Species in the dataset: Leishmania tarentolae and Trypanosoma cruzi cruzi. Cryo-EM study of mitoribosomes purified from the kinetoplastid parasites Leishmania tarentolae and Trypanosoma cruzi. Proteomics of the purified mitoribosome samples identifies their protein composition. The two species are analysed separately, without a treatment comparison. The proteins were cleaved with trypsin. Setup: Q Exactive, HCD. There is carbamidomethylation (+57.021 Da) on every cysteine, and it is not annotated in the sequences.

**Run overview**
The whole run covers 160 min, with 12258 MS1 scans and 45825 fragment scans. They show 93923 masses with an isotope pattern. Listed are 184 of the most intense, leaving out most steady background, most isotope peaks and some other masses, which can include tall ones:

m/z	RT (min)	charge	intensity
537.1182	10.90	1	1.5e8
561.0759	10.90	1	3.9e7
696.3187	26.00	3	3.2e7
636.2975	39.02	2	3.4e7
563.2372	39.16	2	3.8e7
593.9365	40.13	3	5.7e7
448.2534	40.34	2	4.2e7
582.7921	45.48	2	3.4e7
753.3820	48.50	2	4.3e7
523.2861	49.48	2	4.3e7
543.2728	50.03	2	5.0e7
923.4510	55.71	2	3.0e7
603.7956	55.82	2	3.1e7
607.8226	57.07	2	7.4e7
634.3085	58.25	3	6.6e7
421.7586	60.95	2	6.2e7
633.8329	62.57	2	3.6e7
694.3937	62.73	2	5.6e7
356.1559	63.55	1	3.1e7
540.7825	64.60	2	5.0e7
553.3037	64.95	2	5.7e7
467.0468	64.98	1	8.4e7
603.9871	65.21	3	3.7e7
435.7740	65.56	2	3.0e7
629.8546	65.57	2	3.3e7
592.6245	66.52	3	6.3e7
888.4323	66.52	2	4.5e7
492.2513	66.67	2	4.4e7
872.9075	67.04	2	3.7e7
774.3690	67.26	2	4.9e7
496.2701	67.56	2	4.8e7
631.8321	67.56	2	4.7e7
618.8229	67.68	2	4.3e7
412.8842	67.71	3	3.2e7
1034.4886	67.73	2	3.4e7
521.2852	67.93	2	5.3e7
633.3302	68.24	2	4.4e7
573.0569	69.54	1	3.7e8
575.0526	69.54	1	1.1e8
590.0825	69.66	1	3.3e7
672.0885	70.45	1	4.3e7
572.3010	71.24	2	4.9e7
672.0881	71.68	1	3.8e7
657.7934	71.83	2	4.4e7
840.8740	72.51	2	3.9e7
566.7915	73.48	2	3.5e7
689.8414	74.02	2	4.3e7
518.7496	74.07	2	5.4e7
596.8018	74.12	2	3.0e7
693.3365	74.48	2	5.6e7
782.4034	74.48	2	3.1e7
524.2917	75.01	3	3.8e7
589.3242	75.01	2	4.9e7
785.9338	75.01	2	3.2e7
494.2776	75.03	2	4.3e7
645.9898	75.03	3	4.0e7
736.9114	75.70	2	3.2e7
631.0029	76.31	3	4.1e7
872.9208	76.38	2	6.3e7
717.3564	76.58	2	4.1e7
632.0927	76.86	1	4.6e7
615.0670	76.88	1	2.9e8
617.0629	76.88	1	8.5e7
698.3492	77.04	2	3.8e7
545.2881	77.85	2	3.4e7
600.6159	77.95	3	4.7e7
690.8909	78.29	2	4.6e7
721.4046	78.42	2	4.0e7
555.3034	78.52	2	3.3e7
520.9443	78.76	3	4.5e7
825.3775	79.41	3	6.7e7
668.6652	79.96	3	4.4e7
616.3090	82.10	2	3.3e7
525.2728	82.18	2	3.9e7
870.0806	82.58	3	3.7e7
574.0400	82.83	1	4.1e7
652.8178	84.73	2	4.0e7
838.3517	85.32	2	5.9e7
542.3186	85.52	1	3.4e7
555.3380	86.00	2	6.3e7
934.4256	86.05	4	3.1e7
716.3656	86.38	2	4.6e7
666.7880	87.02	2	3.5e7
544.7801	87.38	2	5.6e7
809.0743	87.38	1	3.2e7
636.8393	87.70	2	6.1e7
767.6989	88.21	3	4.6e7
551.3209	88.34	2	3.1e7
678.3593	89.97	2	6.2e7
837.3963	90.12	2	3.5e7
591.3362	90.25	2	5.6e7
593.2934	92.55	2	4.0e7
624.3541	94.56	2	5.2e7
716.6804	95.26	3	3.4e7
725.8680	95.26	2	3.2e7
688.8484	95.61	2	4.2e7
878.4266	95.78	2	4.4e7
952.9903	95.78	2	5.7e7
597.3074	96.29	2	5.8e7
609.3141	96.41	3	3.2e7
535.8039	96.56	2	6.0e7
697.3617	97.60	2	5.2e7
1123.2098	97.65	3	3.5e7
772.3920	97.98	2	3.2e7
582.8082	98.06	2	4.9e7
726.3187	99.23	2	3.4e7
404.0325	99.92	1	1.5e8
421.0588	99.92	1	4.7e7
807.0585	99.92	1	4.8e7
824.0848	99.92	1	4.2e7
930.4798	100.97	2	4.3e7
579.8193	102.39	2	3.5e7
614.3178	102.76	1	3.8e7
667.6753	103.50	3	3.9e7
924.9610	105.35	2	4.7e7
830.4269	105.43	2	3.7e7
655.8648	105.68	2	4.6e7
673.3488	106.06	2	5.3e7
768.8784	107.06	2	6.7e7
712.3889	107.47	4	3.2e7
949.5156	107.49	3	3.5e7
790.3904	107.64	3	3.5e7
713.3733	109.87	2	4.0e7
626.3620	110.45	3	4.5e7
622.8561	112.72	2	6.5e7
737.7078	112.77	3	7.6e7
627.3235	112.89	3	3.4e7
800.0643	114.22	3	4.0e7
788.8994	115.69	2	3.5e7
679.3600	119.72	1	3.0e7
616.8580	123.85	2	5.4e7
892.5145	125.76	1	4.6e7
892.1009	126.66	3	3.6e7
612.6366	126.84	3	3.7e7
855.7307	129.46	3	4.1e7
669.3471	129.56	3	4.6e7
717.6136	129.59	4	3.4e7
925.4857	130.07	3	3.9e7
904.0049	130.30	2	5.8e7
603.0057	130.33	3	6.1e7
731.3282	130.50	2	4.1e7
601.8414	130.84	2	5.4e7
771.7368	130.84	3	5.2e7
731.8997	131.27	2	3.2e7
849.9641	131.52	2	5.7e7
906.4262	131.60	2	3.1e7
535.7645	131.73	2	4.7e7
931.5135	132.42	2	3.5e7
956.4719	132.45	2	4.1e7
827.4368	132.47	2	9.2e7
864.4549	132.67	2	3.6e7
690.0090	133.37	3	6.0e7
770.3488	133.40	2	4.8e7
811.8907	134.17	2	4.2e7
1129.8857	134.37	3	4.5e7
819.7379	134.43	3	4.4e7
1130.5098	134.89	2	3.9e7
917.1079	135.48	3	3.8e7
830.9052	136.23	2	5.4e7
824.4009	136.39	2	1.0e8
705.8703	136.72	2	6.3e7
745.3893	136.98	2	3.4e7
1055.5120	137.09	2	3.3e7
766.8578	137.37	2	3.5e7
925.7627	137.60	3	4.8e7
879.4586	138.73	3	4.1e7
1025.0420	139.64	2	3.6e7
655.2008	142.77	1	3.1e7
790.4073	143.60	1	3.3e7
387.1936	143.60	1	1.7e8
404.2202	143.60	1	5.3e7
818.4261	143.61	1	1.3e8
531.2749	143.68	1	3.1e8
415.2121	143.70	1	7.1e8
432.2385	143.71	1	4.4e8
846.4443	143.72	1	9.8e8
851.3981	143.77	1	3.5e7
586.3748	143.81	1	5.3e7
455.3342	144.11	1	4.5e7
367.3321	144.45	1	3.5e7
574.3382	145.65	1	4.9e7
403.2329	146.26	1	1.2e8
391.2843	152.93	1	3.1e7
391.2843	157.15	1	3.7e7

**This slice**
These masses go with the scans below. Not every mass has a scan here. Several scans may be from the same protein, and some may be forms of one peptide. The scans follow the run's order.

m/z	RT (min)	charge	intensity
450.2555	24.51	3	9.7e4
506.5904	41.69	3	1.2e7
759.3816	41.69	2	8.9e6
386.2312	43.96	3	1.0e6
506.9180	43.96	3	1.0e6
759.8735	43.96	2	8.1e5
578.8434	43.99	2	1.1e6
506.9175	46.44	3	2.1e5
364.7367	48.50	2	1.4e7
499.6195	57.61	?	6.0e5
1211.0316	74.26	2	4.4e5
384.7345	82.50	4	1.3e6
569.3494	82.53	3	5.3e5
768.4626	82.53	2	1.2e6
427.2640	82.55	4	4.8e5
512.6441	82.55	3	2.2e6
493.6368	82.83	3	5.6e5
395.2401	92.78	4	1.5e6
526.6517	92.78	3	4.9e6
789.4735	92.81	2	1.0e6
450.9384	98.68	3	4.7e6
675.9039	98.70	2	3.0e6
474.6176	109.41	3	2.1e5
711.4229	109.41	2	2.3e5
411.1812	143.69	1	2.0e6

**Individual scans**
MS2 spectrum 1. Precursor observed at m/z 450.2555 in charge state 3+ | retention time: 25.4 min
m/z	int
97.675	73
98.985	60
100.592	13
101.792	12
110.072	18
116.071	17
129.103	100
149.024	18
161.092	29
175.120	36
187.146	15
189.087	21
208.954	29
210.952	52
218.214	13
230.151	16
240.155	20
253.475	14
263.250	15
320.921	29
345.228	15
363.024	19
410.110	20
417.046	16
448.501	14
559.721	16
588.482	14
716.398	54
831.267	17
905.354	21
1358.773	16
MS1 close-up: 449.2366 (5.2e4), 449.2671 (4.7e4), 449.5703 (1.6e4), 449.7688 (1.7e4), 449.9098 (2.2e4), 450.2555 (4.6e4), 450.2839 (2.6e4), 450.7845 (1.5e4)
Peak identities: none made
Call: unassigned

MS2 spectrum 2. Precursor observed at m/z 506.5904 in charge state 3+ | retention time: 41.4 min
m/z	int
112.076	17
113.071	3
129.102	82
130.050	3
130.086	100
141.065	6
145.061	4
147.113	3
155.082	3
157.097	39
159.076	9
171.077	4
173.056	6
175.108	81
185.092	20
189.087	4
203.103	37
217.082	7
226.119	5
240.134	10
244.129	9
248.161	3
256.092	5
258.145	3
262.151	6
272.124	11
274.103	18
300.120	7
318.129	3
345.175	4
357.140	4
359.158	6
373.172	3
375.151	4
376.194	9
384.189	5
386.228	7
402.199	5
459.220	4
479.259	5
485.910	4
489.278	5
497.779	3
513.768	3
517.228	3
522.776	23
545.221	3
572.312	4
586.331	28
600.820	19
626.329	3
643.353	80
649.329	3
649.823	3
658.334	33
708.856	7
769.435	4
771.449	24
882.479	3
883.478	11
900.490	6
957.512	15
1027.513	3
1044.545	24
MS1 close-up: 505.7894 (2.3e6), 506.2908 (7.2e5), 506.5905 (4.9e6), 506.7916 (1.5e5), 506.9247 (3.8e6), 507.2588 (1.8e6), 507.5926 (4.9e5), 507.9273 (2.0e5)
Peak identities:
262.151 → y2
376.194 → y3
489.278 → y4
586.331 → y5
643.353 → y6
771.449 → y7
386.228 → y7^2
900.490 → y8
957.512 → y9
479.259 → y9^2
1044.545 → y10
522.776 → y10^2
572.312 → y11^2
600.820 → y12^2
658.334 → y13^2
708.856 → y14^2
203.103 → b2
318.129 → b3
375.151 → b4
626.329 → y6-17
882.479 → y8-18
1027.513 → y10-17
513.768 → y10-18^2
649.329 → y13-18^2
649.823 → y13-17^2
185.092 → b2-18
300.120 → b3-18
357.140 → b4-18
175.108 → a2
129.102 → internal GV-28
145.061 → internal SG
155.082 → internal GP
157.097 → internal GV
173.056 → internal DG
189.087 → internal TD-28
217.082 → internal TD
226.119 → internal GVS-18
240.134 → internal EK-18
244.129 → internal GVS
256.092 → internal TDG-18
258.145 → internal EK
272.124 → internal DGV
274.103 → internal TDG
359.158 → internal DGVS
373.172 → internal TDGV
402.199 → internal SGEK
Call: TTDGVSGEKGPLNSR [almost certain, 99%]

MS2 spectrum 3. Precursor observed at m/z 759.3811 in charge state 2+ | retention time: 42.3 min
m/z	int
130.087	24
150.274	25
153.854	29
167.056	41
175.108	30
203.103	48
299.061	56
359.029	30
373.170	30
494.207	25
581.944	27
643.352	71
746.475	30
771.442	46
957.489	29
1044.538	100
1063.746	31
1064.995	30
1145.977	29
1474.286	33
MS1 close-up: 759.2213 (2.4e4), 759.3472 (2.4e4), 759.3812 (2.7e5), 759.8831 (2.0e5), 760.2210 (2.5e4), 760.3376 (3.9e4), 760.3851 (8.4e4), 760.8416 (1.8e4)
The same neutral mass as scan 2, at another charge. Recurring here: scan 2's b2, y6, y7 and y10.
Peak identities:
643.352 → y6
771.442 → y7
1044.538 → y10
203.103 → b2
175.108 → a2
373.170 → internal TDGV
Call: TTDGVSGEKGPLNSR [highly likely, 90%]

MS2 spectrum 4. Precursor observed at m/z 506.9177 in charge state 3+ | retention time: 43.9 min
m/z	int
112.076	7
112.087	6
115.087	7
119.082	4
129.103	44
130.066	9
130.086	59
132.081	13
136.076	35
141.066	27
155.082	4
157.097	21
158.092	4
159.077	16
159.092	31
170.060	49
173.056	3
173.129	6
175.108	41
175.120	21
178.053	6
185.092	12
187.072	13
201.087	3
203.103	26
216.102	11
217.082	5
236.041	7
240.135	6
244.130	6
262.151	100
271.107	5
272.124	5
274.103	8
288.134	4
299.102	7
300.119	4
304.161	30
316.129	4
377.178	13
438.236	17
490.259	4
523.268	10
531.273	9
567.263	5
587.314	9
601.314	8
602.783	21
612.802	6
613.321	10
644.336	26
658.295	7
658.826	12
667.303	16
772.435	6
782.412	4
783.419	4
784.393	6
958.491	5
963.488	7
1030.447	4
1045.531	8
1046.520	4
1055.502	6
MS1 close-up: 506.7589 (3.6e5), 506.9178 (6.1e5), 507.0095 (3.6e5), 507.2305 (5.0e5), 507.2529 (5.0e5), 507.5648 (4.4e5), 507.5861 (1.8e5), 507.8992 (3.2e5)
Relative to scan 2, the neutral mass is about 0.98 Da heavier. Shared peaks include that scan's b2 and y2. Shifted by that mass: that scan's y3 to 377.178, y4 to 490.259, y5 to 587.314, y6 to 644.336, y7 to 772.435.
Peak identities:
175.120 → y1
262.151 → y2
377.178 → y3
490.259 → y4
587.314 → y5
644.336 → y6
772.435 → y7
958.491 → y9
1045.531 → y10
523.268 → y10^2
601.314 → y12^2
658.826 → y13^2
203.103 → b2
158.092 → y1-17
185.092 → b2-18
300.119 → b3-18
175.108 → a2
244.130 → internal GVS
272.124 → internal DGV
274.103 → internal TDG
112.087 → imm. R-17
Call: TTDGVSGEKGPLN[+0.9840]SR [almost certain, 99%]

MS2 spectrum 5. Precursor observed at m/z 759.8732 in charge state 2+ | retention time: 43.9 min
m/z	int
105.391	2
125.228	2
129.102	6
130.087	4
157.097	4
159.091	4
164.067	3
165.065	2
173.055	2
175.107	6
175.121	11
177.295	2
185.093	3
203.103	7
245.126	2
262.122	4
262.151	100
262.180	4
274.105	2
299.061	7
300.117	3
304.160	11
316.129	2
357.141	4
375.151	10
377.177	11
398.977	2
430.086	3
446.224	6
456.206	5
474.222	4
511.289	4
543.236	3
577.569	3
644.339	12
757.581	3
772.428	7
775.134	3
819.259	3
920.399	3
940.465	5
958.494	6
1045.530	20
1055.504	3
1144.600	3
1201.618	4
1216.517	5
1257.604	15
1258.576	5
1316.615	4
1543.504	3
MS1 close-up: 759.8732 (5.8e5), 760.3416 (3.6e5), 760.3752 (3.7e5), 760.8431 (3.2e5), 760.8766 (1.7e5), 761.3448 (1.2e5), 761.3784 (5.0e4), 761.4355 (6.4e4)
The same neutral mass as scan 4, at another charge and at about the same time. The peaks in common include that scan's b2, y1, y2, y3, y6, y7, y9 and y10.
Peak identities:
175.121 → y1
262.151 → y2
377.177 → y3
644.339 → y6
772.428 → y7
958.494 → y9
1045.530 → y10
1144.600 → y11
1201.618 → y12
203.103 → b2
375.151 → b4
474.222 → b5
1257.604 → b13
245.126 → y2-17
185.093 → b2-18
300.117 → b3-18
357.141 → b4-18
456.206 → b5-18
543.236 → b6-18
175.107 → a2
446.224 → a5
129.102 → internal GV-28
157.097 → internal GV
173.055 → internal DG
274.105 → internal TDG
Call: TTDGVSGEKGPLN[+0.9840]SR [almost certain, 99%]

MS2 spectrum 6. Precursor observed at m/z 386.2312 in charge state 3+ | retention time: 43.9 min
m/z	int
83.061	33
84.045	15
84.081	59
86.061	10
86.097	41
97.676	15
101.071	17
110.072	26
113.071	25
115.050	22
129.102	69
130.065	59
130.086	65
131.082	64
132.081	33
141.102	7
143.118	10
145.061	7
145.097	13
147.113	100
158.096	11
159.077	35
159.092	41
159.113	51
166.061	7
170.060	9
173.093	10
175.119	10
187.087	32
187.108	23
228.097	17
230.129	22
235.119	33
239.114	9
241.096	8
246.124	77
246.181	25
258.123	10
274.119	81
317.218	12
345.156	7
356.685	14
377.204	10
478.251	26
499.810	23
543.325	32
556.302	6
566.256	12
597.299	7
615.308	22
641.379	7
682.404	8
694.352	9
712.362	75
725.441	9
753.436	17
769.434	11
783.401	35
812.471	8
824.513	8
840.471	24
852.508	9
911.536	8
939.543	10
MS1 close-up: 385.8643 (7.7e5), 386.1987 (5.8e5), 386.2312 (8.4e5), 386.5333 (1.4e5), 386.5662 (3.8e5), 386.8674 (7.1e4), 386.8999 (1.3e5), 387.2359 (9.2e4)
Peak identities:
147.113 → y1
246.181 → y2
317.218 → y3
159.113 → y3^2
499.810 → y10^2
543.325 → y11^2
159.077 → b2
840.471 → b9
129.102 → y1-18
130.086 → y1-17
131.082 → a2
812.471 → a9
84.045 → imm. Q-17
84.081 → imm. K-17
86.097 → imm. L/I
101.071 → imm. Q
Call: ASGGRLGIQAVK [highly likely, 90%]
Likely interfering peptide: VSWAPHTTEK [z=3] - b2 187.108, y3 377.204, y4 478.251, y5 615.308, y6 712.362, y7 783.401

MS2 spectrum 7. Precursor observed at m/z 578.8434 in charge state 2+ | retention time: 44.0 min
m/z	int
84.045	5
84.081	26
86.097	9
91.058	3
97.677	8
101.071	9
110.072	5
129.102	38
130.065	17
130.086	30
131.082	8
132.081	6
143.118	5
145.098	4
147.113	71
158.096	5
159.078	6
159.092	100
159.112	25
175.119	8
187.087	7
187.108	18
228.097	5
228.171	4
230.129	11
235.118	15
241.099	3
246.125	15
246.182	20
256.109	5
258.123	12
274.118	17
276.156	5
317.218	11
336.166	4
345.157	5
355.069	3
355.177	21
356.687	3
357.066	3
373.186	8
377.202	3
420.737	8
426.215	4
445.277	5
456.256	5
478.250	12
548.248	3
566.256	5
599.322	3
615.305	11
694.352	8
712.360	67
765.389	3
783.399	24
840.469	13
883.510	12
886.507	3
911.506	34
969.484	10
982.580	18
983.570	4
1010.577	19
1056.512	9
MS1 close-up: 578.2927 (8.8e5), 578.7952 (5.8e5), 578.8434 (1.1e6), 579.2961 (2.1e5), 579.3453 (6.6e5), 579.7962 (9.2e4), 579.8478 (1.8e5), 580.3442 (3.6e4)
Same neutral mass as scan 6, at another charge and at about the same time. The peaks in common include scan 6's b2, b9, y1, y2 and y3.
Peak identities:
147.113 → y1
246.182 → y2
317.218 → y3
445.277 → y4
159.078 → b2
599.322 → b7
840.469 → b9
420.737 → b9^2
911.506 → b10
456.256 → b10^2
1010.577 → b11
129.102 → y1-18
130.086 → y1-17
228.171 → y2-18
131.082 → a2
883.510 → a10
982.580 → a11
84.045 → imm. Q-17
84.081 → imm. K-17
86.097 → imm. L/I
101.071 → imm. Q
Call: ASGGRLGIQAVK [almost certain, 99%]
Likely interfering peptide: VSWAPHTTEK [z=2] - b2 187.108, y2 276.156, b3 373.186, y3 377.202, y4 478.250, y5 615.305, y6 712.360, y7 783.399, y8 969.484, y9 1056.512

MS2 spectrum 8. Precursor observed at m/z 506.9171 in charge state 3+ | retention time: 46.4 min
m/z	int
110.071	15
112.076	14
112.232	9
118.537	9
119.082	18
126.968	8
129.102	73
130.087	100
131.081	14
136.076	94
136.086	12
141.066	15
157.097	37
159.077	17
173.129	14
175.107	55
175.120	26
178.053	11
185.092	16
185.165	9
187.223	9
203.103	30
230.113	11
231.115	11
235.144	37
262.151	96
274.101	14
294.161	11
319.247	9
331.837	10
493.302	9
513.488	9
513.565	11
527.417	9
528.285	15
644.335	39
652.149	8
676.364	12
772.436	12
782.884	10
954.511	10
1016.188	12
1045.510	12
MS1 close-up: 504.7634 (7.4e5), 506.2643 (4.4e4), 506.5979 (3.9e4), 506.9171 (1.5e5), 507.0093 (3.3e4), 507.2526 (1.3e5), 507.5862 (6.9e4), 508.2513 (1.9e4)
The same precursor as scan 4, but 3 min later. Recurring here: that scan's b2, y1, y2, y6 and y7.
Peak identities:
175.120 → y1
262.151 → y2
294.161 → y5^2
644.335 → y6
772.436 → y7
203.103 → b2
185.092 → b2-18
175.107 → a2
274.101 → internal TDG
Call: TTDGVSGEKGPLN[+0.9840]SR [almost certain, 98%]

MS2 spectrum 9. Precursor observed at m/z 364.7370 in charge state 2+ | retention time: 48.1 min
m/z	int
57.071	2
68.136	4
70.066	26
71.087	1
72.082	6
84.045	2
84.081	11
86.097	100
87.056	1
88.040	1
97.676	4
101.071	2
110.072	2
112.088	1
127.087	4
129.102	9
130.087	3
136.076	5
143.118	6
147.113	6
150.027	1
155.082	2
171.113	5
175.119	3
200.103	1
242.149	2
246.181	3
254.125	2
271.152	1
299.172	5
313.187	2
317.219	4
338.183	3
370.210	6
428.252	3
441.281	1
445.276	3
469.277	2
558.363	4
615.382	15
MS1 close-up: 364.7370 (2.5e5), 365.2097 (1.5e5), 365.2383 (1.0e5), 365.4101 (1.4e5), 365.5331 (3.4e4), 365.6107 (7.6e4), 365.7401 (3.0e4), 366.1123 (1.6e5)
Relative to scan 6, the neutral mass is about 428.21 Da lighter. Shared peaks include that scan's y1, y2 and y3.
Peak identities:
147.113 → y1
246.181 → y2
317.219 → y3
445.276 → y4
558.363 → y5
615.382 → y6
171.113 → b2
129.102 → y1-18
130.087 → y1-17
428.252 → y4-17
143.118 → a2
200.103 → internal QA
242.149 → internal IQ
299.172 → internal GIQ
313.187 → internal IQA
370.210 → internal GIQA
72.082 → imm. V
84.045 → imm. Q-17
84.081 → imm. K-17
86.097 → imm. L/I
101.071 → imm. Q
Call: LGIQAVK [almost certain, 99%]

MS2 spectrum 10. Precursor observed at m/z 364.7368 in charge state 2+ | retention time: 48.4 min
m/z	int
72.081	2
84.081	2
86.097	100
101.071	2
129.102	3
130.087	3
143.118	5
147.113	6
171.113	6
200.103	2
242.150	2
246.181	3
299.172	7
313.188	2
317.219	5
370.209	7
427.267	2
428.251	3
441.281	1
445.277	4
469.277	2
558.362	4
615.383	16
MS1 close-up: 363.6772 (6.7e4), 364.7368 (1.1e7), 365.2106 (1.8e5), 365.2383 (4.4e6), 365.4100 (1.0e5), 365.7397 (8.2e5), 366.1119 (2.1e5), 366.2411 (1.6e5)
Same precursor as scan 9 and at about the same time. Shared peaks include scan 9's b2, y1, y2, y3, y4, y5 and y6.
Peak identities:
147.113 → y1
246.181 → y2
317.219 → y3
445.277 → y4
558.362 → y5
615.383 → y6
171.113 → b2
129.102 → y1-18
130.087 → y1-17
427.267 → y4-18
428.251 → y4-17
143.118 → a2
200.103 → internal QA
242.150 → internal IQ
299.172 → internal GIQ
313.188 → internal IQA
370.209 → internal GIQA
72.081 → imm. V
84.081 → imm. K-17
86.097 → imm. L/I
101.071 → imm. Q
Call: LGIQAVK [almost certain, 99%]

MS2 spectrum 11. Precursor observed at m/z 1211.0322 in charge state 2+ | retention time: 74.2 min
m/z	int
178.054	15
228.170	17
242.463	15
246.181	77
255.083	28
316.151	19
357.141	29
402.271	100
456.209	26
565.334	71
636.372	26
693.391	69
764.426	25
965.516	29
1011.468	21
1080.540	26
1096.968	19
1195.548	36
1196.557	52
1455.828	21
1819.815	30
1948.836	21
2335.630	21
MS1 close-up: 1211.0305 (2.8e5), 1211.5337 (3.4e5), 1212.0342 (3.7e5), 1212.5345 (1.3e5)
Peak identities: none made
Call: not identified

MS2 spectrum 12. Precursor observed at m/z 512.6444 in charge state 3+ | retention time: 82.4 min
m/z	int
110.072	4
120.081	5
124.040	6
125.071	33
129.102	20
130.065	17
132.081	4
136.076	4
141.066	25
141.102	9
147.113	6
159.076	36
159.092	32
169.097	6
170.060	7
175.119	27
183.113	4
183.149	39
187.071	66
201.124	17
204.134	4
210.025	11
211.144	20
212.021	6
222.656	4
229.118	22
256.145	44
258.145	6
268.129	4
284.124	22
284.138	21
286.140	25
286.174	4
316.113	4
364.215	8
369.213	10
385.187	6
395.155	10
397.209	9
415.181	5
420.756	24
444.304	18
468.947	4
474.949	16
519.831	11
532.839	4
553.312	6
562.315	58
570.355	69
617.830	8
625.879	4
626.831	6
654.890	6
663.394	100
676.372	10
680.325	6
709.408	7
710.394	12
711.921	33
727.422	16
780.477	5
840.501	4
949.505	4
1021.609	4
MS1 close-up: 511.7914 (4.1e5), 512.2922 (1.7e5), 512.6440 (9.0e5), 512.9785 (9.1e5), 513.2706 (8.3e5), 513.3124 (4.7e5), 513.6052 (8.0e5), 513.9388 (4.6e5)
Peak identities:
204.134 → y2
519.831 → y9^2
570.355 → y10^2
663.394 → y11^2
711.921 → y12^2
474.949 → y12^3
211.144 → b2
780.477 → y7-17
183.149 → a2
385.187 → internal PWT
159.092 → imm. W
Call: LPWTLQARPLRKG [highly likely, 90%]
Likely interfering peptide: GEVEPADLPADLRR [z=3] - y1 175.119, b2 187.071, b3 286.140, b4 415.181, y3 444.304, y6 727.422, y7 840.501

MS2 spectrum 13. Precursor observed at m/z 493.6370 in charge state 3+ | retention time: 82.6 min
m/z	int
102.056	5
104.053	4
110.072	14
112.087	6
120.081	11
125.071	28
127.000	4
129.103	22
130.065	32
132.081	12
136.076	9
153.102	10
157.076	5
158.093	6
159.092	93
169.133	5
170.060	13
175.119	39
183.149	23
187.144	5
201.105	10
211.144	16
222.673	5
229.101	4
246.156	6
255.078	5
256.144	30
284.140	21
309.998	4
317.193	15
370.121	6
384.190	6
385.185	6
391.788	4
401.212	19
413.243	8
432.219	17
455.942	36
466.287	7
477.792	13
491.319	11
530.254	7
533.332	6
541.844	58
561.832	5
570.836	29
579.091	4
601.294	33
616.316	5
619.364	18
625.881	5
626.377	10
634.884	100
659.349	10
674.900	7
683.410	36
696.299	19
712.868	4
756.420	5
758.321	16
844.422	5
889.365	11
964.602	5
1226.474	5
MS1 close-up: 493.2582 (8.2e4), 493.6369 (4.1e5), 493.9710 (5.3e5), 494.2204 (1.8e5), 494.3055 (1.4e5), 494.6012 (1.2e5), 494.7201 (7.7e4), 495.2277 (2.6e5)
Relative to scan 12, the neutral mass is about 57.02 Da lighter. Shared peaks include that scan's b2. Moved by the same mass, divided by the ion's charge: scan 12's y9^2 to 491.319 (y8^2 here), y10^2 to 541.844 (y9^2 here), y11^2 to 634.884 (y10^2 here), y12^2 to 683.410 (y11^2 here), y12^3 to 455.942 (y11^3 here).
Peak identities:
491.319 → y8^2
541.844 → y9^2
634.884 → y10^2
683.410 → y11^2
455.942 → y11^3
211.144 → b2
129.103 → y1-18
964.602 → y8-17
533.332 → y9-17^2
625.881 → y10-18^2
674.900 → y11-17^2
183.149 → a2
385.185 → internal PWT
112.087 → imm. R-17
159.092 → imm. W
Call: LPWTLQARPLRK [highly likely, 90%]

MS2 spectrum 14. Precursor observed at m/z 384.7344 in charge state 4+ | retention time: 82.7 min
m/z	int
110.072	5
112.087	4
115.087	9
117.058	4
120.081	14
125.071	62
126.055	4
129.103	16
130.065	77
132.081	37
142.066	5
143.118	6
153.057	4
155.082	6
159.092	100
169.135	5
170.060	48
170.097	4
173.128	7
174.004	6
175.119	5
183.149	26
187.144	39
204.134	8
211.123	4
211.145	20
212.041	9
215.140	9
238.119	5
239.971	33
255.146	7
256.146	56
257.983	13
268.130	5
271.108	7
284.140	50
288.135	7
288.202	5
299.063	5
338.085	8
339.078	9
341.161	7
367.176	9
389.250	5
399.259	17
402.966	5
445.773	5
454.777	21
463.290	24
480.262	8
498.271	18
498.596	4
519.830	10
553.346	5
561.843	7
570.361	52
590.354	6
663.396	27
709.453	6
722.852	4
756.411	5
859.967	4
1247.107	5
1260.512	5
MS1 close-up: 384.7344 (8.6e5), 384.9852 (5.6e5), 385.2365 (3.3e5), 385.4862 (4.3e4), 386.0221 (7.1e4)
Same neutral mass as scan 12, in a different charge state and at about the same time. Shared peaks include that scan's b2, y2, y9^2, y10^2 and y11^2.
Peak identities:
204.134 → y2
399.259 → y7^2
463.290 → y8^2
519.830 → y9^2
570.361 → y10^2
663.396 → y11^2
211.145 → b2
498.271 → b4
553.346 → y5-17
709.453 → y6-17
454.777 → y8-17^2
561.843 → y10-17^2
480.262 → b4-18
183.149 → a2
112.087 → imm. R-17
159.092 → imm. W
Call: LPWTLQARPLRKG [almost certain, 99%]

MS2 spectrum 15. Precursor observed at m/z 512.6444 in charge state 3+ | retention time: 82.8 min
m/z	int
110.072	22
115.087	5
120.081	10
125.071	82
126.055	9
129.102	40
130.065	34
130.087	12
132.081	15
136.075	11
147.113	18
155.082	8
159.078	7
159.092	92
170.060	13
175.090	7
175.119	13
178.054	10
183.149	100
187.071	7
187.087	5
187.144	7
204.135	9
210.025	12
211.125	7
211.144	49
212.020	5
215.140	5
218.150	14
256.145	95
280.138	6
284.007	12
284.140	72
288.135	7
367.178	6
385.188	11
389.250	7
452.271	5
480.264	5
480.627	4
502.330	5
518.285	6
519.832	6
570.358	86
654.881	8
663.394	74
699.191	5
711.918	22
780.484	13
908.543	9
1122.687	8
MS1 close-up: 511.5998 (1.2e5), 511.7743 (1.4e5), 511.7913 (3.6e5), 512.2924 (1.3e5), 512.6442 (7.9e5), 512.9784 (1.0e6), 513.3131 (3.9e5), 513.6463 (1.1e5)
Same precursor as scan 12 and at about the same time. The peaks in common include scan 12's b2, y2, y9^2, y10^2, y11^2 and y12^2.
Peak identities:
204.135 → y2
519.832 → y9^2
570.358 → y10^2
663.394 → y11^2
711.918 → y12^2
211.144 → b2
780.484 → y7-17
908.543 → y8-17
1122.687 → y10-17
654.881 → y11-17^2
480.264 → b4-18
183.149 → a2
187.144 → internal TL-28
215.140 → internal TL
256.145 → internal PW-28
284.140 → internal PW
288.135 → internal WT
367.178 → internal PWT-18
385.188 → internal PWT
159.092 → imm. W
Call: LPWTLQARPLRKG [highly likely, 90%]

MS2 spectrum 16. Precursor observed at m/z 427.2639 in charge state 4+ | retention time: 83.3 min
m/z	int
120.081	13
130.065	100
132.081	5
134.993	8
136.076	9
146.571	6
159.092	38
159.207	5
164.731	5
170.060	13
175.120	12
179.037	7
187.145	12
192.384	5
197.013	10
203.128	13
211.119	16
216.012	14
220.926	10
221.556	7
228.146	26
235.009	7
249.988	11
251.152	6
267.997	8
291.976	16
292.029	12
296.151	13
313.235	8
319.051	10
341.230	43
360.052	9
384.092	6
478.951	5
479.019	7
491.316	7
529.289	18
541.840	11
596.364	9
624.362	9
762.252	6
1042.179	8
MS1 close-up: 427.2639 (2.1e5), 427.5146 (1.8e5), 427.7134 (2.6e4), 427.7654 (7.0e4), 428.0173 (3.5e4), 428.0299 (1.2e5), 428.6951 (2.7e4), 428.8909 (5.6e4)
Peak identities:
491.316 → y8^2
541.840 → y9^2
228.146 → b2
341.230 → b3
624.362 → b5
211.119 → b2-17
313.235 → a3
596.364 → a5
159.092 → imm. W
Call: ARLPWTLQARPLRK [highly likely, 90%]

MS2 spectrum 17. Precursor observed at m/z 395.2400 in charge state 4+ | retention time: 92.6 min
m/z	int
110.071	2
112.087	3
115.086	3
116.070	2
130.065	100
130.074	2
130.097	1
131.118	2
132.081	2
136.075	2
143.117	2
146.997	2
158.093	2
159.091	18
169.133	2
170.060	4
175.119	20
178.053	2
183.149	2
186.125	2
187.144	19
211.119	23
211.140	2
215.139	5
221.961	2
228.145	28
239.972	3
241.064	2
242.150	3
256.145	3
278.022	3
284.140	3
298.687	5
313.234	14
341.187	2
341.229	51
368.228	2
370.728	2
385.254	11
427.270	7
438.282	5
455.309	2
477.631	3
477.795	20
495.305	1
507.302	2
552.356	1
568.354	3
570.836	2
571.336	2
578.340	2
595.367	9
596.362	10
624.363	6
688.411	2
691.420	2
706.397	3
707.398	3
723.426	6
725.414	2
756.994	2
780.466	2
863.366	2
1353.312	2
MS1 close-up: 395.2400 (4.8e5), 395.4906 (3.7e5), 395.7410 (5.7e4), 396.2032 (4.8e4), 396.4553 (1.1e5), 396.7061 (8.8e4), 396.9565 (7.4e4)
Compared with scan 16, the neutral mass is about 128.10 Da lighter. The peaks in common include scan 16's b2, b3 and b5. Shifted by that mass, divided by the ion's charge: that scan's y8^2 to 427.270 (y7^2 here), y9^2 to 477.795 (y8^2 here).
Peak identities:
175.119 → y1
385.254 → y3
370.728 → y6^2
427.270 → y7^2
477.795 → y8^2
570.836 → y9^2
228.145 → b2
341.229 → b3
438.282 → b4
624.363 → b5
725.414 → b6
158.093 → y1-17
368.228 → y3-17
595.367 → y5-17
723.426 → y6-17
211.119 → b2-17
707.398 → b6-18
313.234 → a3
596.362 → a5
187.144 → internal TL-28
215.139 → internal TL
242.150 → internal LQ
256.145 → internal PW-28
284.140 → internal PW
112.087 → imm. R-17
159.091 → imm. W
571.336 → y9^2 iso1
Call: ARLPWTLQARPLR [almost certain, 99%]

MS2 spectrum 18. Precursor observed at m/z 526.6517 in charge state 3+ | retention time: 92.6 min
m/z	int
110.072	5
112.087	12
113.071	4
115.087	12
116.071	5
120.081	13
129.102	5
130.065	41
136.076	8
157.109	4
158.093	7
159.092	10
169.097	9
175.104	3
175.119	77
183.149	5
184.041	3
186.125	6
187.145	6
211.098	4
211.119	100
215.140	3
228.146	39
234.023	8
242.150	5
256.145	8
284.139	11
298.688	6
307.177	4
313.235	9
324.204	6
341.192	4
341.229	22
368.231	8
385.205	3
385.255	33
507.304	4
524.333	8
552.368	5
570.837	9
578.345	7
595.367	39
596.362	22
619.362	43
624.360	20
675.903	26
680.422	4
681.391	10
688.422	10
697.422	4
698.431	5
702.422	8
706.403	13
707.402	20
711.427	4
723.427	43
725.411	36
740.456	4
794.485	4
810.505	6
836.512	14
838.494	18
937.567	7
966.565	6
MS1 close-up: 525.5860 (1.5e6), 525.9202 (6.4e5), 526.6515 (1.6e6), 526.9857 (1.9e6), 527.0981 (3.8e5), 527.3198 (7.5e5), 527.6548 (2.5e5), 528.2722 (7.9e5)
Same neutral mass as scan 17, in a different charge state and at about the same time. Shared peaks include that scan's b2, b3, b5, b6, y1, y3 and y9^2.
Peak identities:
175.119 → y1
385.255 → y3
740.456 → y6
570.837 → y9^2
619.362 → y10^2
675.903 → y11^2
228.146 → b2
341.229 → b3
624.360 → b5
725.411 → b6
838.494 → b7
702.422 → b12^2
157.109 → y1-18
158.093 → y1-17
368.231 → y3-17
524.333 → y4-17
595.367 → y5-17
723.427 → y6-17
836.512 → y7-17
937.567 → y8-17
211.119 → b2-17
324.204 → b3-17
707.402 → b6-18
313.235 → a3
187.145 → internal TL-28
215.140 → internal TL
242.150 → internal LQ
256.145 → internal PW-28
284.139 → internal PW
112.087 → imm. R-17
159.092 → imm. W
Call: ARLPWTLQARPLR [almost certain, 99%]

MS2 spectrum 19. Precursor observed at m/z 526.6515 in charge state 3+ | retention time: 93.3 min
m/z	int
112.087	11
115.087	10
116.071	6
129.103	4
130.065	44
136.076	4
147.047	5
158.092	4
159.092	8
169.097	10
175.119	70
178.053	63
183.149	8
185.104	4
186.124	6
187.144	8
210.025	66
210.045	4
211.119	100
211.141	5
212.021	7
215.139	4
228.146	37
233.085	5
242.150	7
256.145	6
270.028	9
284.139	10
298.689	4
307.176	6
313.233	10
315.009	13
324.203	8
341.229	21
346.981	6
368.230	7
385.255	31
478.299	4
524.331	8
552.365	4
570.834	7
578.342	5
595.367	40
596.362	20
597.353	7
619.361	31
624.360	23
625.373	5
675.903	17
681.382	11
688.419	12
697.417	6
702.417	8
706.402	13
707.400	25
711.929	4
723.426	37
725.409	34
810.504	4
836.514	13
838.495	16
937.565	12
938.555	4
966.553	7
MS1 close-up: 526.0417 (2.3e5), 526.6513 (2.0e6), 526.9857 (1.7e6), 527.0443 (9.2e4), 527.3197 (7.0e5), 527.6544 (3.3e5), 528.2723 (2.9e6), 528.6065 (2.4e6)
Same precursor as scan 18. Shared peaks include scan 18's b6, b7, b12^2, y1, y3, y9^2, y10^2 and y11^2.
Peak identities:
175.119 → y1
385.255 → y3
570.834 → y9^2
619.361 → y10^2
675.903 → y11^2
228.146 → b2
341.229 → b3
624.360 → b5
725.409 → b6
838.495 → b7
966.553 → b8
597.353 → b10^2
702.417 → b12^2
158.092 → y1-17
368.230 → y3-17
524.331 → y4-17
595.367 → y5-17
723.426 → y6-17
836.514 → y7-17
937.565 → y8-17
211.119 → b2-17
324.203 → b3-17
707.400 → b6-18
313.233 → a3
596.362 → a5
697.417 → a6
810.504 → a7
938.555 → a8
187.144 → internal TL-28
215.139 → internal TL
242.150 → internal LQ
256.145 → internal PW-28
284.139 → internal PW
112.087 → imm. R-17
159.092 → imm. W
Call: ARLPWTLQARPLR [almost certain, 99%]

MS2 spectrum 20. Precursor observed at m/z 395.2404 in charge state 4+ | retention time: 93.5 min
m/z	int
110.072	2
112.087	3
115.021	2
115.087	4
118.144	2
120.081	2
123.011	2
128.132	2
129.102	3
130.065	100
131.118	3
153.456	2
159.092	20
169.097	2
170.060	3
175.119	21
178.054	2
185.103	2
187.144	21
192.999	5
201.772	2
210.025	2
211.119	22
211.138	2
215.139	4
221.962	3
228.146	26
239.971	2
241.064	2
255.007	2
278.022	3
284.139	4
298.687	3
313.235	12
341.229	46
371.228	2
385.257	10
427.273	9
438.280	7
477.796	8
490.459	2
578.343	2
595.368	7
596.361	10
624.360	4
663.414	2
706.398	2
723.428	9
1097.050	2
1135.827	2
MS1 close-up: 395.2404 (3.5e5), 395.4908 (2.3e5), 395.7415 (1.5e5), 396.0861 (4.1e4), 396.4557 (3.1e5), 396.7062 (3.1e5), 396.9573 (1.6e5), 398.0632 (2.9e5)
Same neutral mass as scan 19, in a different charge state and at about the same time. The peaks in common include scan 19's b2, b3, b5, y1 and y3.
Peak identities:
175.119 → y1
385.257 → y3
427.273 → y7^2
477.796 → y8^2
228.146 → b2
341.229 → b3
438.280 → b4
624.360 → b5
595.368 → y5-17
723.428 → y6-17
211.119 → b2-17
313.235 → a3
187.144 → internal TL-28
215.139 → internal TL
284.139 → internal PW
112.087 → imm. R-17
159.092 → imm. W
Call: ARLPWTLQARPLR [almost certain, 99%]

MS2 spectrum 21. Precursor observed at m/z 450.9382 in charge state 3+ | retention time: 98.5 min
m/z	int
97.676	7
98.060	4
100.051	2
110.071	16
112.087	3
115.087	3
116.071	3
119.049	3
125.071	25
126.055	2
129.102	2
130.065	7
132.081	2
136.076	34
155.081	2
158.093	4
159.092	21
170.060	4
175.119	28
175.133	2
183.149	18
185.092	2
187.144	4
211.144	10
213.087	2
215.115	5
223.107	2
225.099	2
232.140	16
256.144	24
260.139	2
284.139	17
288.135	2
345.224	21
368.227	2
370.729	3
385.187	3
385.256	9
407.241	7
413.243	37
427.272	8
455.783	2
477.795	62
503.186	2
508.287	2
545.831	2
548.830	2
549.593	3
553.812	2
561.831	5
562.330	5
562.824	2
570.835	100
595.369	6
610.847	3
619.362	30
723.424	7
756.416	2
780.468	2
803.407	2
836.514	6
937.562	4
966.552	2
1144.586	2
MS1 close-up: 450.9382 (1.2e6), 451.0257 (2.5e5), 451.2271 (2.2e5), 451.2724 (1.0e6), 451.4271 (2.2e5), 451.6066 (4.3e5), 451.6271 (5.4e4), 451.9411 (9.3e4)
Against scan 13, this peptide measures about 128.10 Da lighter. The peaks in common include scan 13's b2. Shifted by that mass, divided by the ion's charge: scan 13's y8^2 to 427.272 (y7^2 here), y9^2 to 477.795 (y8^2 here), y10^2 to 570.835 (y9^2 here), y11^2 to 619.362 (y10^2 here), y11^3 to 413.243 (y10^3 here).
Peak identities:
175.119 → y1
385.256 → y3
370.729 → y6^2
427.272 → y7^2
477.795 → y8^2
570.835 → y9^2
619.362 → y10^2
413.243 → y10^3
211.144 → b2
966.552 → b8
158.093 → y1-17
368.227 → y3-17
595.369 → y5-17
723.424 → y6-17
836.514 → y7-17
937.562 → y8-17
561.831 → y9-18^2
610.847 → y10-17^2
183.149 → a2
256.144 → internal PW-28
260.139 → internal WT-28
284.139 → internal PW
288.135 → internal WT
385.187 → internal PWT
112.087 → imm. R-17
159.092 → imm. W
562.330 → y9-18^2 iso1
Call: LPWTLQARPLR [almost certain, 99%]

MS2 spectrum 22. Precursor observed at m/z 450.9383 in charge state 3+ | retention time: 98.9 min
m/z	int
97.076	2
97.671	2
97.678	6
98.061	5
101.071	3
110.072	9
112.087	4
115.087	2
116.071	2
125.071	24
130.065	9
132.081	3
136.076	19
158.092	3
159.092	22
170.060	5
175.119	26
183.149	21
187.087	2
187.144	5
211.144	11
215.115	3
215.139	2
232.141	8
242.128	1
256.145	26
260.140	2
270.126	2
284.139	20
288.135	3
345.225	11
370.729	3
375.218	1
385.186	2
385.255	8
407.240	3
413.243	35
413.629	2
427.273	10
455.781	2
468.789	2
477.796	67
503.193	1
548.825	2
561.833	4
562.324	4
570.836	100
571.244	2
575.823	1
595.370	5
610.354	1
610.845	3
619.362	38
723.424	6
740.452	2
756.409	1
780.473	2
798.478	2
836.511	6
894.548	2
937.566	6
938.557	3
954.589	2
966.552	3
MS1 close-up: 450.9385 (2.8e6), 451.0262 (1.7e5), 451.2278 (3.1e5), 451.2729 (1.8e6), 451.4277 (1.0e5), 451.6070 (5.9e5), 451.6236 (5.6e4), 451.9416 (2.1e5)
Same precursor as scan 21 and at about the same time. Shared peaks include scan 21's y1, y3, y6^2, y7^2, y8^2, y9^2, y10^2 and y10^3.
Peak identities:
175.119 → y1
385.255 → y3
740.452 → y6
370.729 → y6^2
427.273 → y7^2
954.589 → y8
477.796 → y8^2
570.836 → y9^2
619.362 → y10^2
413.243 → y10^3
211.144 → b2
966.552 → b8
158.092 → y1-17
595.370 → y5-17
723.424 → y6-17
836.511 → y7-17
937.566 → y8-17
468.789 → y8-18^2
561.833 → y9-18^2
562.324 → y9-17^2
610.354 → y10-18^2
610.845 → y10-17^2
183.149 → a2
938.557 → a8
187.144 → internal TL-28
215.139 → internal TL
256.145 → internal PW-28
260.140 → internal WT-28
270.126 → internal WT-18
284.139 → internal PW
288.135 → internal WT
385.186 → internal PWT
101.071 → imm. Q
112.087 → imm. R-17
159.092 → imm. W
Call: LPWTLQARPLR [almost certain, 99%]

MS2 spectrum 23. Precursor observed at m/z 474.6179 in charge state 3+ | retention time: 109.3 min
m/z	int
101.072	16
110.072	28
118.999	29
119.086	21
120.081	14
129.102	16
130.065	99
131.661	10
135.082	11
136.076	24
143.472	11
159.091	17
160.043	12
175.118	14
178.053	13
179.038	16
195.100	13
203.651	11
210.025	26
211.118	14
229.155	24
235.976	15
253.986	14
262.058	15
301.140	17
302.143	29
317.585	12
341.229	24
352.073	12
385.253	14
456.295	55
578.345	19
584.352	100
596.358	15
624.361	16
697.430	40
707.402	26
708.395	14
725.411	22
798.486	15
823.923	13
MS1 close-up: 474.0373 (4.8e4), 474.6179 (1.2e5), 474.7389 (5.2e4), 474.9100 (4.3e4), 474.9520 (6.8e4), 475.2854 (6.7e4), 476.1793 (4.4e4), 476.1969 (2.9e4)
Compared with scan 17, the neutral mass is about 156.10 Da lighter. Shared peaks include that scan's b3, b5 and b6. Shifted by that mass: that scan's y3 to 229.155 (y2 here).
Peak identities:
229.155 → y2
385.253 → y3
456.295 → y4
584.352 → y5
697.430 → y6
798.486 → y7
341.229 → b3
624.361 → b5
725.411 → b6
211.118 → b2-17
707.402 → b6-18
708.395 → b6-17
101.072 → imm. Q
159.091 → imm. W
Call: ARLPWTLQARPL [almost certain, 99%]

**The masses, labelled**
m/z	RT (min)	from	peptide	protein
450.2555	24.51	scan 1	unknown	-
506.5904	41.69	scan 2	TTDGVSGEKGPLNSR	Uncharacterized protein (A0A640KQ07)
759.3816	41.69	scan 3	TTDGVSGEKGPLNSR	Uncharacterized protein (A0A640KQ07)
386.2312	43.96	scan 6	ASGGRLGIQAVK	Uncharacterized protein (A0A640KQ07)
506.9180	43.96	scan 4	TTDGVSGEKGPLN[+0.9840]SR	Uncharacterized protein (A0A640KQ07)
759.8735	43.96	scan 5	TTDGVSGEKGPLN[+0.9840]SR	Uncharacterized protein (A0A640KQ07)
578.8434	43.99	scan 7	ASGGRLGIQAVK	Uncharacterized protein (A0A640KQ07)
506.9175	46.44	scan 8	TTDGVSGEKGPLN[+0.9840]SR	Uncharacterized protein (A0A640KQ07)
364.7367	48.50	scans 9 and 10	LGIQAVK	Uncharacterized protein (A0A640KQ07)
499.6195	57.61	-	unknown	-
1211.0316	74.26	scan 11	unknown	-
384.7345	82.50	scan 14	LPWTLQARPLRKG	Uncharacterized protein (A0A640KQ07)
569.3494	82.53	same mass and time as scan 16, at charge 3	ARLPWTLQARPLRK	Uncharacterized protein (A0A640KQ07)
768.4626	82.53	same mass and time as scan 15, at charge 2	LPWTLQARPLRKG	Uncharacterized protein (A0A640KQ07)
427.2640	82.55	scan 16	ARLPWTLQARPLRK	Uncharacterized protein (A0A640KQ07)
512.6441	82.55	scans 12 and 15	LPWTLQARPLRKG	Uncharacterized protein (A0A640KQ07)
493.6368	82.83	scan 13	LPWTLQARPLRK	Uncharacterized protein (A0A640KQ07)
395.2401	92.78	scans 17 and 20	ARLPWTLQARPLR	Uncharacterized protein (A0A640KQ07)
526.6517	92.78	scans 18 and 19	ARLPWTLQARPLR	Uncharacterized protein (A0A640KQ07)
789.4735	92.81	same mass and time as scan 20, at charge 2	ARLPWTLQARPLR	Uncharacterized protein (A0A640KQ07)
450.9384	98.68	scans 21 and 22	LPWTLQARPLR	Uncharacterized protein (A0A640KQ07)
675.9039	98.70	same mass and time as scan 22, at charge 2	LPWTLQARPLR	Uncharacterized protein (A0A640KQ07)
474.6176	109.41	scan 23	ARLPWTLQARPL	Uncharacterized protein (A0A640KQ07)
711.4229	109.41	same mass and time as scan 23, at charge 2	ARLPWTLQARPL	Uncharacterized protein (A0A640KQ07)
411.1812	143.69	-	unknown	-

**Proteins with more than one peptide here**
- Scans 2, 3, 4, 5, 6, 7, 8, 9, 10, 12, 13, 14, 15, 16, 17, 18, 19, 20, 21, 22 and 23: 9 peptides of Uncharacterized protein (LtaPh_3120300, A0A640KQ07). These scans cover residues 280-321 of its 321 residues.